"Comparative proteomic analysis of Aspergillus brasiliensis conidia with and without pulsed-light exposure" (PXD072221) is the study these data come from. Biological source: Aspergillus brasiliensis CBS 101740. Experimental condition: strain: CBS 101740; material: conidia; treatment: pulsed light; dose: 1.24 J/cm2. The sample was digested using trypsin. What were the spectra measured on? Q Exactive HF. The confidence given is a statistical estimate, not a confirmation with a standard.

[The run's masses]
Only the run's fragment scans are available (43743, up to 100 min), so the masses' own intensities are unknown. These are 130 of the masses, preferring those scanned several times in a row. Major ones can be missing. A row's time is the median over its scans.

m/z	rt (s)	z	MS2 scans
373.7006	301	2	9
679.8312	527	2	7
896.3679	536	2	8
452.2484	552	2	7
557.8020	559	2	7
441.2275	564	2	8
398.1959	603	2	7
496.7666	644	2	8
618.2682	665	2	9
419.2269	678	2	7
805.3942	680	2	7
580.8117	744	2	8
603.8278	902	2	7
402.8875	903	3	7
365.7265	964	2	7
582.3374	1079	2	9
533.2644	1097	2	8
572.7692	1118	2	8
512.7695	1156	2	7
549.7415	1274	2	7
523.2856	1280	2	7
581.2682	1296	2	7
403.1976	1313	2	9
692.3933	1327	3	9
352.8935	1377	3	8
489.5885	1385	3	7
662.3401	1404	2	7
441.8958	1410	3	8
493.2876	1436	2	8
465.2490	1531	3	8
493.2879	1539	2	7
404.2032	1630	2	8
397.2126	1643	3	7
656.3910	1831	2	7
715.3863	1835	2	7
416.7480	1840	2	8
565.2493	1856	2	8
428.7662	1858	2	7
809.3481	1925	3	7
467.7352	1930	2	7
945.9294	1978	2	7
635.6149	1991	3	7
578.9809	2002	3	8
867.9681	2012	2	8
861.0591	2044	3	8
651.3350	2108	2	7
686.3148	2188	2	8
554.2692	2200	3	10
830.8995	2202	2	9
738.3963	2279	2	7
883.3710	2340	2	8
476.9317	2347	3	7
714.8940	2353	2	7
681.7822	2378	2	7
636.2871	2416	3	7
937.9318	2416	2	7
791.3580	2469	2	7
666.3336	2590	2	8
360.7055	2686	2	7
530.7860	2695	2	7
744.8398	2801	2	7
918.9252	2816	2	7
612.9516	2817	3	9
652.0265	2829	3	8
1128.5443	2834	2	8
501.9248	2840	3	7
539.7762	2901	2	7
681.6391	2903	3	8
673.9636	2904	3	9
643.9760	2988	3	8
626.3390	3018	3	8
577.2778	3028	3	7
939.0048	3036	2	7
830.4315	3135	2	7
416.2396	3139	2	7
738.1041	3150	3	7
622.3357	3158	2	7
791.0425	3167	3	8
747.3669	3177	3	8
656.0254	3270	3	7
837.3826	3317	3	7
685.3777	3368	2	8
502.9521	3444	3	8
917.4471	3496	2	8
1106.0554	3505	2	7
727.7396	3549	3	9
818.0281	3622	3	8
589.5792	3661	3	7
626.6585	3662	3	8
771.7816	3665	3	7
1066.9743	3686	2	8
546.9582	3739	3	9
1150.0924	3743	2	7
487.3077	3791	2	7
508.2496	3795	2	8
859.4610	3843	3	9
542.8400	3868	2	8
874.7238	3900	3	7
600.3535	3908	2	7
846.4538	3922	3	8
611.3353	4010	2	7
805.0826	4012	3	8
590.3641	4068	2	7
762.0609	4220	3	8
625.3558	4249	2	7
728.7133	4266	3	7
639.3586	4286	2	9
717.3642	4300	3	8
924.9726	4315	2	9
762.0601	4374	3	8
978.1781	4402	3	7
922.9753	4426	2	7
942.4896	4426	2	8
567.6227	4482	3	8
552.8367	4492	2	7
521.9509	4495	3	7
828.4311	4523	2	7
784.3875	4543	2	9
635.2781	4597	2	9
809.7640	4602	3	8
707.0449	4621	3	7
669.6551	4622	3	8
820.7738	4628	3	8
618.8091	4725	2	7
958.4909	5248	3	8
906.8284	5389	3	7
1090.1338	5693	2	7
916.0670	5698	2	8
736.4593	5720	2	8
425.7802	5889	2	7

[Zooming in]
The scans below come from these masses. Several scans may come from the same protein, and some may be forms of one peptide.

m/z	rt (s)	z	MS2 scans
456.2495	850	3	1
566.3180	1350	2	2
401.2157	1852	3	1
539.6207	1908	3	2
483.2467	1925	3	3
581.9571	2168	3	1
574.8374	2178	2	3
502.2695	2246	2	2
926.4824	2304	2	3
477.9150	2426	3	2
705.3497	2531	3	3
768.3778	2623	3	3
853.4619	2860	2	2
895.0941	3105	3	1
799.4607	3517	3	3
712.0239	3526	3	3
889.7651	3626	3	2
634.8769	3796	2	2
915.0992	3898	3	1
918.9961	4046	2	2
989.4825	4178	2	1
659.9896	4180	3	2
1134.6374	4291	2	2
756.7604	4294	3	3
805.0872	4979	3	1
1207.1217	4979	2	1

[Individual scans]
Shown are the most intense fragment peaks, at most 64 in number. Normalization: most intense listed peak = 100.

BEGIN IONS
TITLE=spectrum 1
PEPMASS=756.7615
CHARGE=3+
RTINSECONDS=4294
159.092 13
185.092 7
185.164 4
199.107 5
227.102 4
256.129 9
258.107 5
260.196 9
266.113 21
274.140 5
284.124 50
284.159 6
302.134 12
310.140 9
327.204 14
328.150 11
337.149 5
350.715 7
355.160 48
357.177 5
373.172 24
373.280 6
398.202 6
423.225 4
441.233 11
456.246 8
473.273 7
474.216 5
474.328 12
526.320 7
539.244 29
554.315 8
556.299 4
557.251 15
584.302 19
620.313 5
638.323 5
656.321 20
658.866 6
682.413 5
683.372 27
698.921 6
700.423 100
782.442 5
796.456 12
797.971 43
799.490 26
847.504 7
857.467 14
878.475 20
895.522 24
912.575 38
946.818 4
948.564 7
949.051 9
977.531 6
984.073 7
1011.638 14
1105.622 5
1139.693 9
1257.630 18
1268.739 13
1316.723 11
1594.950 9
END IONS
Rank 1: [+42.0106]-ASTATTVPTKEQVLVPETLLK (0.99)
Protein: Ribosomal protein L30 ferredoxin-like fold domain-containing protein (ASPBRDRAFT_24561, A0A1L9UYV3)
Assignments: 260.196 is y2, 373.280 is y3, 474.328 is y4, 700.423 is y6, 350.715 is y6(2+), 799.490 is y7, 912.575 is y8, 1011.638 is y9, 1139.693 is y10, 1268.739 is y11, 698.921 is y12(2+), 1594.950 is y14, 797.971 is y14(2+), 847.504 is y15(2+), 984.073 is y18(2+), 302.134 is b3, 373.172 is b4, 474.216 is b5, 1257.630 is b12, 682.413 is y6-H2O, 284.124 is b3-H2O, 355.160 is b4-H2O, 557.251 is b6-H2O, 656.321 is b7-H2O, 620.313 is b12-H2O(2+), 274.140 is a3, 199.107 is int. PT, 227.102 is int. PE, 258.107 is int. EQ, 310.140 is int. PET-H2O, 327.204 is int. PTK, 328.150 is int. PET, 357.177 is int. EQV, 441.233 is int. PETL, 456.246 is int. PTKE, 554.315 is int. PETLL, 584.302 is int. PTKEQ, 683.372 is int. PTKEQV

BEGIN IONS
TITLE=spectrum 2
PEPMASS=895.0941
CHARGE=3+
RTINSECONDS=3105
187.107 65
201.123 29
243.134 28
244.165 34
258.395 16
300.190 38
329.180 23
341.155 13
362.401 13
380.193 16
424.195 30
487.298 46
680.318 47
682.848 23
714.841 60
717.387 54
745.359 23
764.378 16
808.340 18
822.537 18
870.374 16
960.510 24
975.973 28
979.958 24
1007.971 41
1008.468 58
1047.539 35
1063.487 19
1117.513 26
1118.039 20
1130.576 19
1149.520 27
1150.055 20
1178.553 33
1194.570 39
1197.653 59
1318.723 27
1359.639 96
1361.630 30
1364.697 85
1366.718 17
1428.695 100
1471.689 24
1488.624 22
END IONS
Rank 1: TVQGPWGGGNAMVPHM[+15.9949]SGTSIDAQIR (0.90)
Protein: Formate dehydrogenase (ASPBRDRAFT_132104, A0A1L9UBY3)
Assignments: 487.298 is y4, 960.510 is y9, 1047.539 is y10, 1194.570 is y11, 1428.695 is y13, 714.841 is y13(2+), 764.378 is y14(2+), 1007.971 is y20(2+), 1149.520 is y22(2+), 201.123 is b2, 329.180 is b3, 745.359 is b15(2+), 1130.576 is y11-CH4SO, 682.848 is y13-CH4SO(2+), 975.973 is y20-CH4SO(2+), 1471.689 is b15-H2O, 1008.468 is y20(2+) isotope

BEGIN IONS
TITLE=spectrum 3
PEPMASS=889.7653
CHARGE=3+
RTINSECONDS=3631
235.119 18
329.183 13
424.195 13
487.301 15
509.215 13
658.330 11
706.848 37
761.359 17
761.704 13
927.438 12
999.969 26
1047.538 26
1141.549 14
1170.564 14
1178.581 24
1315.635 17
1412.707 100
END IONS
Relative to scan 2, the neutral mass is about 15.99 Da lighter. Recurring here: that scan's b3, y4 and y10. Shifted by that mass, divided by the ion's charge: scan 2's y11 to 1178.581, y13 to 1412.707, y13(2+) to 706.848, y20(2+) to 999.969, y22(2+) to 1141.549.
Rank 1: TVQGPWGGGNAMVPHMSGTSIDAQIR (0.90)
Protein: Formate dehydrogenase (ASPBRDRAFT_132104, A0A1L9UBY3)
Assignments: 487.301 is y4, 1047.538 is y10, 1178.581 is y11, 1315.635 is y12, 658.330 is y12(2+), 1412.707 is y13, 706.848 is y13(2+), 999.969 is y20(2+), 1141.549 is y22(2+), 329.183 is b3, 235.119 is int. PH

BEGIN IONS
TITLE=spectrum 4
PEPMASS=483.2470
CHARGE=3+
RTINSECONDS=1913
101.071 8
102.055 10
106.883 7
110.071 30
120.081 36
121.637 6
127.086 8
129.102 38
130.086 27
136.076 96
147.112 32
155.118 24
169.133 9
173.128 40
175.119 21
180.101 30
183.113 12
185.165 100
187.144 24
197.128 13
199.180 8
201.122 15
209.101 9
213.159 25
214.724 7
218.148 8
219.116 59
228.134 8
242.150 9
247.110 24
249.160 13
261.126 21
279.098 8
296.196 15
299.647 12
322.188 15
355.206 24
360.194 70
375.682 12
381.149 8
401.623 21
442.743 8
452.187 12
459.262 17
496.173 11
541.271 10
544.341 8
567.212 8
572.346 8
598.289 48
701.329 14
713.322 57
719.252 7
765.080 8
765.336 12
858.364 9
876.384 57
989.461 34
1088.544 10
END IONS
Rank 1: VLM[+15.9949]VLYDGGEHAK (0.99)
Protein: Formate dehydrogenase (ASPBRDRAFT_132104, A0A1L9UBY3)
Assignments: 147.112 is y1, 218.148 is y2, 355.206 is y3, 541.271 is y5, 598.289 is y6, 299.647 is y6(2+), 713.322 is y7, 876.384 is y8, 989.461 is y9, 1088.544 is y10, 213.159 is b2, 360.194 is b3, 459.262 is b4, 572.346 is b5, 129.102 is y1-H2O, 130.086 is y1-NH3, 201.122 is y2-NH3, 858.364 is y8-H2O, 296.196 is b3-CH4SO, 185.165 is a2, 209.101 is int. HA, 219.116 is int. M[+15.9949]V-CO, 247.110 is int. M[+15.9949]V, 261.126 is int. LM[+15.9949], 279.098 is int. YD, 381.149 is int. GGEH, 102.055 is imm E, 110.071 is imm H, 136.076 is imm Y

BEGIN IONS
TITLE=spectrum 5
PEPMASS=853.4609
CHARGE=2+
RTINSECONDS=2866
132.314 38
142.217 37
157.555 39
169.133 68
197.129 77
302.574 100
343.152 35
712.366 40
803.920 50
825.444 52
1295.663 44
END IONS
Rank 1: VPLTDNQIIEEHLGK (0.90)
Protein: Ribosomal protein L30 ferredoxin-like fold domain-containing protein (ASPBRDRAFT_24561, A0A1L9UYV3)
Assignments: 712.366 is y6, 825.444 is y7, 1295.663 is y11, 803.920 is y14(2+), 197.129 is b2, 169.133 is a2

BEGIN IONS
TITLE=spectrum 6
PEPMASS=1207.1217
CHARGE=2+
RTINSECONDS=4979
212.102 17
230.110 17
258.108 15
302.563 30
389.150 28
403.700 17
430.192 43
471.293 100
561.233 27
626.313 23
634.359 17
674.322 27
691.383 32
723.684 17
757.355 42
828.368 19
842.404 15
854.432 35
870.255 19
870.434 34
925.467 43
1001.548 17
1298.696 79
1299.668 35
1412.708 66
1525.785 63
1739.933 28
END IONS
Rank 1: ATQEMLTIINPYIAYGYPNLK (0.99)
Protein: Ribosomal protein L30 ferredoxin-like fold domain-containing protein (ASPBRDRAFT_24561, A0A1L9UYV3)
Assignments: 471.293 is y4, 634.359 is y5, 691.383 is y6, 854.432 is y7, 925.467 is y8, 1298.696 is y11, 1412.708 is y12, 1525.785 is y13, 1739.933 is y15, 430.192 is b4, 561.233 is b5, 674.322 is b6, 1001.548 is b9, 757.355 is b7-H2O, 870.434 is b8-H2O, 212.102 is int. NP, 258.108 is int. QE, 389.150 is int. QEM

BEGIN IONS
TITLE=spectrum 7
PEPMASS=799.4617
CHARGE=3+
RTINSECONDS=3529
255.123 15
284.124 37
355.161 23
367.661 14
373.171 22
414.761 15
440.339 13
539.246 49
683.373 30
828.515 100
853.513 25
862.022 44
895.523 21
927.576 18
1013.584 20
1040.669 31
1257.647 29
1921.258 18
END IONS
Against scan 1, this peptide measures about 128.10 Da heavier. Recurring here: that scan's b4 and b12. Moved by the same mass, divided by the ion's charge: that scan's y6 to 828.515 (y7 here), y6(2+) to 414.761 (y7(2+) here), y7 to 927.576 (y8 here), y8 to 1040.669 (y9 here), y14(2+) to 862.022 (y15(2+) here).
Rank 1: [+42.0106]-ASTATTVPTKEQVLVPETLLKK (0.90)
Protein: Ribosomal protein L30 ferredoxin-like fold domain-containing protein (ASPBRDRAFT_24561, A0A1L9UYV3)
Assignments: 828.515 is y7, 414.761 is y7(2+), 927.576 is y8, 1040.669 is y9, 862.022 is y15(2+), 373.171 is b4, 1257.647 is b12, 853.513 is y15-NH3(2+), 284.124 is b3-H2O, 355.161 is b4-H2O, 683.373 is int. PTKEQV

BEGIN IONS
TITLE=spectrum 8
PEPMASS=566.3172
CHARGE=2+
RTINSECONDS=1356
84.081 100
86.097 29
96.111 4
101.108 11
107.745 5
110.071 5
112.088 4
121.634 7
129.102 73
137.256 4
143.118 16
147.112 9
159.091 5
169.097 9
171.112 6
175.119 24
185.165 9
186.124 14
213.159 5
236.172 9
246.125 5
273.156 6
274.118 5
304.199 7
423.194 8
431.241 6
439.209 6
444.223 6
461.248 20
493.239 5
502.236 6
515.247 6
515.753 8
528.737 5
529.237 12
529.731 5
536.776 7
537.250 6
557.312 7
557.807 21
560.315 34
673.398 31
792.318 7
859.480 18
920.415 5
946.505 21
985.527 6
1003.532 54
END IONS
Rank 1: KGSWLVNTAR (0.99)
Protein: Formate dehydrogenase (ASPBRDRAFT_132104, A0A1L9UBY3)
Assignments: 175.119 is y1, 461.248 is y4, 560.315 is y5, 673.398 is y6, 859.480 is y7, 946.505 is y8, 1003.532 is y9, 186.124 is b2, 273.156 is b3, 444.223 is y4-NH3, 985.527 is y9-H2O, 169.097 is b2-NH3, 101.108 is a1, 557.312 is precursor-H2O(2+), 557.807 is precursor-NH3(2+), 185.165 is int. LV-CO, 213.159 is int. LV, 246.125 is int. SW-CO, 274.118 is int. SW, 84.081 is imm K-NH3, 86.097 is imm L/I, 112.088 is imm R-NH3, 159.091 is imm W

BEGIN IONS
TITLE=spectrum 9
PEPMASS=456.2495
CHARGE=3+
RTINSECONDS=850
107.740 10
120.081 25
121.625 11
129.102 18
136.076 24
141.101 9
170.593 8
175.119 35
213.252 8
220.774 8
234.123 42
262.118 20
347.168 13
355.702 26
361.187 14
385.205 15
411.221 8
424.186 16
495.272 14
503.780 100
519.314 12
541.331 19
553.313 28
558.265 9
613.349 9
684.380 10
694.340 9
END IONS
Rank 1: NFVPAHEQIRR (0.90)
Protein: Formate dehydrogenase (ASPBRDRAFT_132104, A0A1L9UBY3)
Assignments: 175.119 is y1, 503.780 is y8(2+), 553.313 is y9(2+), 262.118 is b2, 361.187 is b3, 684.380 is y5-NH3, 411.221 is y6-NH3(2+), 234.123 is a2, 120.081 is imm F

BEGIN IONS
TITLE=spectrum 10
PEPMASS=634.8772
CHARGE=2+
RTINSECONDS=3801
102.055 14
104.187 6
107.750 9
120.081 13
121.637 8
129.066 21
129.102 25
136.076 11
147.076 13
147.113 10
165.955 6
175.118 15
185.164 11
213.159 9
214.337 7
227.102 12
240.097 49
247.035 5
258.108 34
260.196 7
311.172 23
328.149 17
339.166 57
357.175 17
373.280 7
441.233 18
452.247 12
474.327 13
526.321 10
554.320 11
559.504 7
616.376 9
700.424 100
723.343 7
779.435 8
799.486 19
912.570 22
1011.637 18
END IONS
Compared with scan 1, this peptide measures about 999.52 Da lighter. Shared peaks include that scan's y2, y3, y4, y6, y7, y8 and y9. Shifted by that mass: that scan's b12 to 258.108 (b2 here).
Rank 1: EQVLVPETLLK (0.99)
Protein: Ribosomal protein L30 ferredoxin-like fold domain-containing protein (ASPBRDRAFT_24561, A0A1L9UYV3)
Assignments: 147.113 is y1, 260.196 is y2, 373.280 is y3, 474.327 is y4, 700.424 is y6, 799.486 is y7, 912.570 is y8, 1011.637 is y9, 258.108 is b2, 357.175 is b3, 129.102 is y1-H2O, 240.097 is b2-H2O, 339.166 is b3-H2O, 452.247 is b4-H2O, 102.055 is a1, 185.164 is int. VL-CO, 213.159 is int. VL, 227.102 is int. PE, 328.149 is int. PET, 441.233 is int. PETL, 554.320 is int. PETLL

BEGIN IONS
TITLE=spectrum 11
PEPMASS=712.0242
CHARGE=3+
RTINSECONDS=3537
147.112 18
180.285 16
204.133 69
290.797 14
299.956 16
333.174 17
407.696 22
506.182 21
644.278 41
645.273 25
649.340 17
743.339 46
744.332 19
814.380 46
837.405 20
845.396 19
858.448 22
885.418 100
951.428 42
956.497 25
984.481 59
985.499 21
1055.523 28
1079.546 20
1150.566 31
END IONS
Rank 1: RGEWDVAAVAKNEFDLEGK (0.99)
Protein: Formate dehydrogenase (ASPBRDRAFT_132104, A0A1L9UBY3)
Assignments: 147.112 is y1, 204.133 is y2, 333.174 is y3, 837.405 is y7, 951.428 is y8, 1079.546 is y9, 1150.566 is y10, 644.278 is b5, 743.339 is b6, 814.380 is b7, 407.696 is b7(2+), 885.418 is b8, 984.481 is b9, 1055.523 is b10, 649.340 is b12(2+), 956.497 is a9

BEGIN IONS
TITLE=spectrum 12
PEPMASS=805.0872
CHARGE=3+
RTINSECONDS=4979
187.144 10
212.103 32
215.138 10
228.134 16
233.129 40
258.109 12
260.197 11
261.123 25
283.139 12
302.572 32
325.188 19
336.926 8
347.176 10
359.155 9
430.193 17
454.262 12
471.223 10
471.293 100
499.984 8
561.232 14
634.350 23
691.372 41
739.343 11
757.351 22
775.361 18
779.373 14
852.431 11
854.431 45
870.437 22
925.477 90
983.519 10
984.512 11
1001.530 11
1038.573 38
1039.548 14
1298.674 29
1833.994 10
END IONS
The same neutral mass as scan 6, in a different charge state and at about the same time. Shared peaks include that scan's b5, b9, y4, y5, y6, y7, y8 and y11.
Rank 1: ATQEMLTIINPYIAYGYPNLK (0.99)
Protein: Ribosomal protein L30 ferredoxin-like fold domain-containing protein (ASPBRDRAFT_24561, A0A1L9UYV3)
Assignments: 260.197 is y2, 471.293 is y4, 634.350 is y5, 691.372 is y6, 854.431 is y7, 925.477 is y8, 1038.573 is y9, 1298.674 is y11, 430.193 is b4, 561.232 is b5, 775.361 is b7, 1001.530 is b9, 454.262 is y4-NH3, 283.139 is b3-H2O, 757.351 is b7-H2O, 870.437 is b8-H2O, 983.519 is b9-H2O, 984.512 is b9-NH3, 187.144 is int. LT-CO, 212.103 is int. NP, 215.138 is int. LT, 228.134 is int. IN, 233.129 is int. PY-CO, 258.109 is int. QE, 261.123 is int. PY, 325.188 is int. INP, 359.155 is int. TQE

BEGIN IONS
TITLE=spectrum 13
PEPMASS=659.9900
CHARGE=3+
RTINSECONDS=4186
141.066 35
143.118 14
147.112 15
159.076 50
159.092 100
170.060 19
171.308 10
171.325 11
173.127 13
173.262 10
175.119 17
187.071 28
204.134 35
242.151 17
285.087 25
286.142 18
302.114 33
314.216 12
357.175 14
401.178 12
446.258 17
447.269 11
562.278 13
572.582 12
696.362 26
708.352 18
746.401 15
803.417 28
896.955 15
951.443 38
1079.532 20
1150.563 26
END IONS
Compared with scan 11, this peptide measures about 156.10 Da lighter. The peaks in common include that scan's y1, y2, y8, y9 and y10.
Rank 1: GEWDVAAVAKNEFDLEGK (0.99)
Protein: Formate dehydrogenase (ASPBRDRAFT_132104, A0A1L9UBY3)
Assignments: 147.112 is y1, 204.134 is y2, 446.258 is y4, 708.352 is y6, 951.443 is y8, 1079.532 is y9, 1150.563 is y10, 696.362 is y13(2+), 803.417 is y15(2+), 187.071 is b2, 562.278 is b11-H2O(2+), 159.076 is a2, 242.151 is int. VAA, 302.114 is int. WD, 357.175 is int. DVAA, 401.178 is int. WDV, 159.092 is imm W

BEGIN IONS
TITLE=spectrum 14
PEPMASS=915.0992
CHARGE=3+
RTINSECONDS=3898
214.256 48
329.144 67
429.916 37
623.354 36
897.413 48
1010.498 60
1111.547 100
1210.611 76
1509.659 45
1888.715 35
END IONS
Rank 1: VDNLEEM[+15.9949]LAQC[+57.0215]DVVTINC[+57.0215]PLHEK (0.90)
Protein: Formate dehydrogenase (ASPBRDRAFT_132104, A0A1L9UBY3)
Assignments: 623.354 is y5, 897.413 is y7, 1010.498 is y8, 1111.547 is y9, 1210.611 is y10, 329.144 is b3

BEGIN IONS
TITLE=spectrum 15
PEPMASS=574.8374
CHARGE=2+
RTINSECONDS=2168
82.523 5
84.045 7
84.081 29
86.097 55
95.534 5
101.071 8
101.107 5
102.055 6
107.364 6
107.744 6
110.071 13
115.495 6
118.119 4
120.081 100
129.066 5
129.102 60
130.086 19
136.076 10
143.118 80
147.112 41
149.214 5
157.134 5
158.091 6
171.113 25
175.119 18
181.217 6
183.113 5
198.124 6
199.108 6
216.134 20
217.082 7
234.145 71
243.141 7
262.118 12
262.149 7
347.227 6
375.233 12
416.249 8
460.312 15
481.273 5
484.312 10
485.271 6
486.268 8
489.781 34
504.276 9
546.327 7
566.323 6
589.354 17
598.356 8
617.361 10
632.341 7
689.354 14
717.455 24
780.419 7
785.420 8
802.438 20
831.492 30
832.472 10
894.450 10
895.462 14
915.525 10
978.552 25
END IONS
Rank 1: GLFNKELISK (0.99)
Protein: Formate dehydrogenase (ASPBRDRAFT_132104, A0A1L9UBY3)
Assignments: 147.112 is y1, 234.145 is y2, 347.227 is y3, 460.312 is y4, 589.354 is y5, 717.455 is y6, 831.492 is y7, 416.249 is y7(2+), 978.552 is y8, 489.781 is y8(2+), 546.327 is y9(2+), 171.113 is b2, 689.354 is b6, 802.438 is b7, 915.525 is b8, 129.102 is y1-H2O, 130.086 is y1-NH3, 216.134 is y2-H2O, 481.273 is y8-NH3(2+), 785.420 is b7-NH3, 143.118 is a2, 566.323 is precursor-NH3(2+), 262.118 is int. FN, 484.312 is int. KELI, 485.271 is int. NKEL, 84.045 is imm E-H2O, 84.081 is imm K-NH3, 86.097 is imm L/I, 101.107 is imm K, 102.055 is imm E, 120.081 is imm F

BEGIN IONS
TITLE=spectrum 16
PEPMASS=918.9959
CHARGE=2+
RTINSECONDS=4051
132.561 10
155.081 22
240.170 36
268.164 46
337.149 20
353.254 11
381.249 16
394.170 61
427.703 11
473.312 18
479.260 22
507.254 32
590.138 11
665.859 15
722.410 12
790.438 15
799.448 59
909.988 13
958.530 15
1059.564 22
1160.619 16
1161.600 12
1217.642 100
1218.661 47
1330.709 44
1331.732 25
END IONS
Rank 1: [-17.0265]-QQPGLLGTTENELGLRK (0.99)
Protein: Formate dehydrogenase (ASPBRDRAFT_132104, A0A1L9UBY3)
Assignments: 473.312 is y4, 958.530 is y8, 1059.564 is y9, 1160.619 is y10, 1217.642 is y11, 1330.709 is y12, 665.859 is y12(2+), 722.410 is y13(2+), 799.448 is y15(2+), 337.149 is b3, 394.170 is b4, 507.254 is b5, 790.438 is y15-H2O(2+), 479.260 is a5, 909.988 is precursor-H2O(2+), 155.081 is int. PG, 268.164 is int. PGL, 381.249 is int. PGLL

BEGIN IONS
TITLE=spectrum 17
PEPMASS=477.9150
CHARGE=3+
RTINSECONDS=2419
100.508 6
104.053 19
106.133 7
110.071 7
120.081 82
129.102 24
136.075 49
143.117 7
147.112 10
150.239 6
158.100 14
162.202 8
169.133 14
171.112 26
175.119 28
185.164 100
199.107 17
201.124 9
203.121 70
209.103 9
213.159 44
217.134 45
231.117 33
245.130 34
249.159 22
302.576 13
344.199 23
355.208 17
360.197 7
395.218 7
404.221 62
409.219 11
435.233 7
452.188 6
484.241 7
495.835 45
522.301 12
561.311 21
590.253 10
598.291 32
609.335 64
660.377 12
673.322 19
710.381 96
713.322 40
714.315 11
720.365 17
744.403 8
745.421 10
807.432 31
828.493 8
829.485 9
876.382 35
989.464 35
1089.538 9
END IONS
Compared with scan 4, this peptide measures about 16.00 Da lighter. Shared peaks include scan 4's b2, y1, y3, y6, y7, y8 and y9. Shifted by that mass: that scan's b3 to 344.199.
Rank 1: VLMVLYDGGEHAK (0.99)
Protein: Formate dehydrogenase (ASPBRDRAFT_132104, A0A1L9UBY3)
Assignments: 147.112 is y1, 355.208 is y3, 598.291 is y6, 713.322 is y7, 876.382 is y8, 989.464 is y9, 213.159 is b2, 344.199 is b3, 129.102 is y1-H2O, 201.124 is y2-NH3, 185.164 is a2, 104.053 is imm M, 110.071 is imm H, 136.075 is imm Y
Probable second peptide in the scan: FPTSLYAR, 2+, precursor 477.76. Ions: 175.119 is y1, 409.219 is y3, 522.301 is y4, 609.335 is y5, 710.381 is y6, 807.432 is y7

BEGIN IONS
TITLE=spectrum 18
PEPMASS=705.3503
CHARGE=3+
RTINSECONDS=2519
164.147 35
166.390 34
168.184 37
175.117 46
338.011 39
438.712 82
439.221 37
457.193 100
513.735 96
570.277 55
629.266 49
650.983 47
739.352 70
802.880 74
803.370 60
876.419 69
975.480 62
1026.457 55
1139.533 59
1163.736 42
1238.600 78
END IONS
Rank 1: HDYRPEDLIVHGGDYVTK (0.90)
Protein: Formate dehydrogenase (ASPBRDRAFT_132104, A0A1L9UBY3)
Assignments: 739.352 is y7, 876.419 is y8, 438.712 is y8(2+), 975.480 is y9, 457.193 is b7(2+), 1026.457 is b8, 513.735 is b8(2+), 1139.533 is b9, 570.277 is b9(2+), 1238.600 is b10, 802.880 is b14(2+)

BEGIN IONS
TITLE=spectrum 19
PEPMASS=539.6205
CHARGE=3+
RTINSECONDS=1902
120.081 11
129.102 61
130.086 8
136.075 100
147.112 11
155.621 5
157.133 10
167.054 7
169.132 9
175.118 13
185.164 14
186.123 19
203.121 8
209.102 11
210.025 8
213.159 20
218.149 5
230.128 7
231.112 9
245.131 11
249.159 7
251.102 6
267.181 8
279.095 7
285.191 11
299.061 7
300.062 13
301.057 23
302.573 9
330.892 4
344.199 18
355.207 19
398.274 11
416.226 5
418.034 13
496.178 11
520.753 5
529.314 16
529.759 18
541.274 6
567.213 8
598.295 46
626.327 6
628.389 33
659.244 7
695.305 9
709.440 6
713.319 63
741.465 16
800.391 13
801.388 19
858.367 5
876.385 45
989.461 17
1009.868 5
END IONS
Compared with scan 17, the neutral mass is about 185.12 Da heavier. The peaks in common include scan 17's y1, y3, y6, y7, y8 and y9. Shifted by that mass: scan 17's b2 to 398.274 (b4 here), b3 to 529.314 (b5 here).
Rank 1: GKVLMVLYDGGEHAK (0.99)
Protein: Formate dehydrogenase (ASPBRDRAFT_132104, A0A1L9UBY3)
Assignments: 147.112 is y1, 218.149 is y2, 355.207 is y3, 541.274 is y5, 598.295 is y6, 713.319 is y7, 876.385 is y8, 989.461 is y9, 186.123 is b2, 285.191 is b3, 398.274 is b4, 529.314 is b5, 628.389 is b6, 741.465 is b7, 129.102 is y1-H2O, 130.086 is y1-NH3, 695.305 is y7-H2O, 858.367 is y8-H2O, 267.181 is b3-H2O, 185.164 is int. VL-CO, 209.102 is int. HA, 213.159 is int. VL, 245.131 is int. LM, 251.102 is int. YD-CO, 279.095 is int. YD, 344.199 is int. VLM, 136.075 is imm Y

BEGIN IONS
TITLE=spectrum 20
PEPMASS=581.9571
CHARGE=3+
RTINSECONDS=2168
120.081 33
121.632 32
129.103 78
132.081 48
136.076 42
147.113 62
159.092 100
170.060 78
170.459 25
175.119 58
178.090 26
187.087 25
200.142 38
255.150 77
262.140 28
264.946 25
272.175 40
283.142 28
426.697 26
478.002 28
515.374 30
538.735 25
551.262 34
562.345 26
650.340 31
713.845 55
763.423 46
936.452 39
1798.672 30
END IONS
Rank 1: WLEEQGHTLVTTSDK (0.90)
Protein: Formate dehydrogenase (ASPBRDRAFT_132104, A0A1L9UBY3)
Assignments: 147.113 is y1, 262.140 is y2, 551.262 is y5, 650.340 is y6, 763.423 is y7, 129.103 is y1-H2O, 713.845 is y13-H2O(2+), 272.175 is a2, 159.092 is imm W

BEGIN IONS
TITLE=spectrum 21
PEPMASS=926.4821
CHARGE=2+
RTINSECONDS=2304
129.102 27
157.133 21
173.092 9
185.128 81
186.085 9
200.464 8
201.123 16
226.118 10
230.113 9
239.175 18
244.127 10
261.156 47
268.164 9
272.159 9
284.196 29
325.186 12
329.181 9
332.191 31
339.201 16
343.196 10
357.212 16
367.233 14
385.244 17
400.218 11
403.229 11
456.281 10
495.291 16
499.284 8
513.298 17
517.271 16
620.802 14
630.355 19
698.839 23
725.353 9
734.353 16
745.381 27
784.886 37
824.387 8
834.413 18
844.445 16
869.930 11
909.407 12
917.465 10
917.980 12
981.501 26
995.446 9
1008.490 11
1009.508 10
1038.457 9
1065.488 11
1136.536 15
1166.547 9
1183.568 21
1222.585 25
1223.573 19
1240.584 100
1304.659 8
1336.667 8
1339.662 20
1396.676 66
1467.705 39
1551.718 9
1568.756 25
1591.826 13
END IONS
Rank 1: IAVTAGVGSDHVDLNAANK (0.99)
Protein: Formate dehydrogenase (ASPBRDRAFT_132104, A0A1L9UBY3)
Assignments: 261.156 is y2, 332.191 is y3, 403.229 is y4, 517.271 is y5, 630.355 is y6, 745.381 is y7, 844.445 is y8, 981.501 is y9, 1183.568 is y11, 1240.584 is y12, 620.802 is y12(2+), 1339.662 is y13, 1396.676 is y14, 698.839 is y14(2+), 1467.705 is y15, 734.353 is y15(2+), 1568.756 is y16, 784.886 is y16(2+), 834.413 is y17(2+), 869.930 is y18(2+), 185.128 is b2, 284.196 is b3, 385.244 is b4, 456.281 is b5, 513.298 is b6, 1222.585 is b13, 1591.826 is b17, 129.102 is y1-H2O, 244.127 is y2-NH3, 1166.547 is y11-NH3, 1223.573 is y12-NH3, 725.353 is y15-H2O(2+), 1551.718 is y16-NH3, 367.233 is b4-H2O, 495.291 is b6-H2O, 157.133 is a2, 917.465 is precursor-H2O(2+), 917.980 is precursor-NH3(2+), 173.092 is int. TA, 186.085 is int. NA, 201.123 is int. VT, 230.113 is int. TAG, 272.159 is int. AVT, 329.181 is int. VTAG, 343.196 is int. AVTA

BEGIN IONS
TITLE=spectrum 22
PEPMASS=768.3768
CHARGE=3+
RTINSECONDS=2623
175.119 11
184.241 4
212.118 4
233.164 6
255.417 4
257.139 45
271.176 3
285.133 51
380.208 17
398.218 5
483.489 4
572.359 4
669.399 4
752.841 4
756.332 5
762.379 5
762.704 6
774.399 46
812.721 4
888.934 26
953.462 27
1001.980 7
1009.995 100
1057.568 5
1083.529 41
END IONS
Rank 1: HFIEGGDYGNREENINGLIR (0.90)
Protein: Ribosomal protein L30 ferredoxin-like fold domain-containing protein (ASPBRDRAFT_24561, A0A1L9UYV3)
Assignments: 175.119 is y1, 572.359 is y5, 1057.568 is y9, 774.399 is y13(2+), 888.934 is y16(2+), 953.462 is y17(2+), 1009.995 is y18(2+), 1083.529 is y19(2+), 285.133 is b2, 398.218 is b3, 756.332 is b7, 271.176 is y2-NH3, 380.208 is b3-H2O, 257.139 is a2, 762.379 is precursor-H2O(3+), 762.704 is precursor-NH3(3+)

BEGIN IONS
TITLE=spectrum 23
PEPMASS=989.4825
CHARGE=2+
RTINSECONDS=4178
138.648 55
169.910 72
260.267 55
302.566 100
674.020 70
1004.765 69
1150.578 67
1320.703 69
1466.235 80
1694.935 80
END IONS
Rank 1: GEWDVAAVAKNEFDLEGK (0.60)
Protein: Formate dehydrogenase (ASPBRDRAFT_132104, A0A1L9UBY3), if the peptide is right
Assignments: 1150.578 is y10, 1320.703 is y12

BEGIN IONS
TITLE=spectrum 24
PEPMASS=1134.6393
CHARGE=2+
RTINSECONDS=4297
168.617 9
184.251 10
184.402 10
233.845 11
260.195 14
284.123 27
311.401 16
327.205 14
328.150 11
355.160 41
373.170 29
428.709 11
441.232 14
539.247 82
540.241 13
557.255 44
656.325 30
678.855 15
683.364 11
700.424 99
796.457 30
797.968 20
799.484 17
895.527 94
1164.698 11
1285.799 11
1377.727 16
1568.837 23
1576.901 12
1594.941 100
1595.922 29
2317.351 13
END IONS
The same neutral mass as scan 1, in a different charge state and at about the same time. Recurring here: that scan's b4, y2, y6, y7, y14 and y14(2+).
Rank 1: [+42.0106]-ASTATTVPTKEQVLVPETLLK (0.90)
Protein: Ribosomal protein L30 ferredoxin-like fold domain-containing protein (ASPBRDRAFT_24561, A0A1L9UYV3)
Assignments: 260.195 is y2, 700.424 is y6, 799.484 is y7, 1594.941 is y14, 797.968 is y14(2+), 373.170 is b4, 678.855 is b13(2+), 1568.837 is b15, 1576.901 is y14-H2O, 284.123 is b3-H2O, 355.160 is b4-H2O, 557.255 is b6-H2O, 656.325 is b7-H2O, 328.150 is int. PET, 441.232 is int. PETL, 683.364 is int. PTKEQV

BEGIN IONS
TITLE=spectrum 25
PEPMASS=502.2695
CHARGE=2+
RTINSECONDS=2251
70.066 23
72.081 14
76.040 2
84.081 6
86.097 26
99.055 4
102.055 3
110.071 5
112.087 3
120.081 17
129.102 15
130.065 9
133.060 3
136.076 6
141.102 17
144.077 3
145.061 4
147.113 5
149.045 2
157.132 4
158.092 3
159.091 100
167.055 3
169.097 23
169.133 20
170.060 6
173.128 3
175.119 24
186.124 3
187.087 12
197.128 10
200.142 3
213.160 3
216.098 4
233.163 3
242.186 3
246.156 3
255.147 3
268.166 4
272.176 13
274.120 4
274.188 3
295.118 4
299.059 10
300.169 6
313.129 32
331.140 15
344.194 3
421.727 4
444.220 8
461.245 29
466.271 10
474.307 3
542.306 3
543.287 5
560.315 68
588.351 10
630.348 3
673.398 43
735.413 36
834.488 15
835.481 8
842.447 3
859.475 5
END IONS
Against scan 8, the neutral mass is about 128.10 Da lighter. Shared peaks include that scan's y1, y4, y5, y6 and y7. Shifted by that mass: scan 8's b3 to 145.061 (b2 here).
Rank 1: GSWLVNTAR (0.99)
Protein: Formate dehydrogenase (ASPBRDRAFT_132104, A0A1L9UBY3)
Assignments: 175.119 is y1, 246.156 is y2, 461.245 is y4, 560.315 is y5, 673.398 is y6, 859.475 is y7, 145.061 is b2, 331.140 is b3, 444.220 is b4, 543.287 is b5, 158.092 is y1-NH3, 542.306 is y5-H2O, 842.447 is y7-NH3, 421.727 is y7-NH3(2+), 313.129 is b3-H2O, 213.160 is int. LV, 216.098 is int. NT, 272.176 is int. WL-CO, 274.120 is int. SW, 300.169 is int. WL, 72.081 is imm V, 86.097 is imm L/I, 112.087 is imm R-NH3, 159.091 is imm W

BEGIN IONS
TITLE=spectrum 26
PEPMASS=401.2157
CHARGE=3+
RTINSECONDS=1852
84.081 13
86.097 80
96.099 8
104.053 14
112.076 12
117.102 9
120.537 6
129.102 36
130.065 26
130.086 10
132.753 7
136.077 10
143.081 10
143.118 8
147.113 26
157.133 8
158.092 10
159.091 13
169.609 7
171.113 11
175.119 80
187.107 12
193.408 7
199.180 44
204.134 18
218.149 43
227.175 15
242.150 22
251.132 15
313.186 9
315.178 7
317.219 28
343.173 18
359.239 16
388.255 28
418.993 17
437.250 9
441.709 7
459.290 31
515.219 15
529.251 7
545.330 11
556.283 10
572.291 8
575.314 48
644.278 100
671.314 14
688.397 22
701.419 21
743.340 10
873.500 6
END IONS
Compared with scan 11, the neutral mass is about 932.43 Da lighter. Recurring here: scan 11's b5, b6 and y1.
Rank 1: RGEWDVAAVAK (0.99)
Protein: Formate dehydrogenase (ASPBRDRAFT_132104, A0A1L9UBY3)
Assignments: 147.113 is y1, 218.149 is y2, 317.219 is y3, 388.255 is y4, 459.290 is y5, 343.173 is b3, 529.251 is b4, 644.278 is b5, 743.340 is b6, 129.102 is y1-H2O, 130.086 is y1-NH3, 315.178 is a3, 242.150 is int. VAA, 313.186 is int. AAVA, 84.081 is imm K-NH3, 159.091 is imm W

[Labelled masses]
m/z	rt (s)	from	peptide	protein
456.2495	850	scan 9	NFVPAHEQIRR	Formate dehydrogenase (A0A1L9UBY3)
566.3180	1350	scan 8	KGSWLVNTAR	Formate dehydrogenase (A0A1L9UBY3)
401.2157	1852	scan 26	RGEWDVAAVAK	Formate dehydrogenase (A0A1L9UBY3)
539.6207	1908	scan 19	GKVLMVLYDGGEHAK	Formate dehydrogenase (A0A1L9UBY3)
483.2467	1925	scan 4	VLM[+15.9949]VLYDGGEHAK	Formate dehydrogenase (A0A1L9UBY3)
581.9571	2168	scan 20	WLEEQGHTLVTTSDK	Formate dehydrogenase (A0A1L9UBY3)
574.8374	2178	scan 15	GLFNKELISK	Formate dehydrogenase (A0A1L9UBY3)
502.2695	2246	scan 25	GSWLVNTAR	Formate dehydrogenase (A0A1L9UBY3)
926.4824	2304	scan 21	IAVTAGVGSDHVDLNAANK	Formate dehydrogenase (A0A1L9UBY3)
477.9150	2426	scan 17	VLMVLYDGGEHAK	Formate dehydrogenase (A0A1L9UBY3)
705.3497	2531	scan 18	HDYRPEDLIVHGGDYVTK	Formate dehydrogenase (A0A1L9UBY3)
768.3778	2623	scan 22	HFIEGGDYGNREENINGLIR	Ribosomal protein L30 ferredoxin-like fold domain-containing protein (A0A1L9UYV3)
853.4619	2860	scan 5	VPLTDNQIIEEHLGK	Ribosomal protein L30 ferredoxin-like fold domain-containing protein (A0A1L9UYV3)
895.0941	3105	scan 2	TVQGPWGGGNAMVPHM[+15.9949]SGTSIDAQIR	Formate dehydrogenase (A0A1L9UBY3)
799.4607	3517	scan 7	[+42.0106]-ASTATTVPTKEQVLVPETLLKK	Ribosomal protein L30 ferredoxin-like fold domain-containing protein (A0A1L9UYV3)
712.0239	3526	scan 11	RGEWDVAAVAKNEFDLEGK	Formate dehydrogenase (A0A1L9UBY3)
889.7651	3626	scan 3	TVQGPWGGGNAMVPHMSGTSIDAQIR	Formate dehydrogenase (A0A1L9UBY3)
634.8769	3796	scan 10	EQVLVPETLLK	Ribosomal protein L30 ferredoxin-like fold domain-containing protein (A0A1L9UYV3)
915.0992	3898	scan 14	VDNLEEM[+15.9949]LAQC[+57.0215]DVVTINC[+57.0215]PLHEK	Formate dehydrogenase (A0A1L9UBY3)
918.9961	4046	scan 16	[-17.0265]-QQPGLLGTTENELGLRK	Formate dehydrogenase (A0A1L9UBY3)
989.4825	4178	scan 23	GEWDVAAVAKNEFDLEGK (uncertain)	Formate dehydrogenase (A0A1L9UBY3), if the peptide is right
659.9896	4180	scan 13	GEWDVAAVAKNEFDLEGK	Formate dehydrogenase (A0A1L9UBY3)
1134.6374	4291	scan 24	[+42.0106]-ASTATTVPTKEQVLVPETLLK	Ribosomal protein L30 ferredoxin-like fold domain-containing protein (A0A1L9UYV3)
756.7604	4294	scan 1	[+42.0106]-ASTATTVPTKEQVLVPETLLK	Ribosomal protein L30 ferredoxin-like fold domain-containing protein (A0A1L9UYV3)
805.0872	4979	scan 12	ATQEMLTIINPYIAYGYPNLK	Ribosomal protein L30 ferredoxin-like fold domain-containing protein (A0A1L9UYV3)
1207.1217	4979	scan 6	ATQEMLTIINPYIAYGYPNLK	Ribosomal protein L30 ferredoxin-like fold domain-containing protein (A0A1L9UYV3)

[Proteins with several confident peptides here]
- Scans 1, 5, 6, 7, 10, 12, 22 and 24: 6 peptides of Ribosomal protein L30 ferredoxin-like fold domain-containing protein (ASPBRDRAFT_24561, A0A1L9UYV3). These scans cover residues 2-23, 130-150, 169-183 and 229-248 of its 251 residues.
- Scans 2, 3, 4, 8, 9, 11, 13, 14, 15, 16, 17, 18, 19, 20, 21, 25 and 26: 15 peptides of Formate dehydrogenase (ASPBRDRAFT_132104, A0A1L9UBY3). These scans cover residues 56-102, 142-160, 192-220, 267-289, 292-301, 304-313, 352-377 and 394-411 of its 419 residues. Scan 23 may belong here too.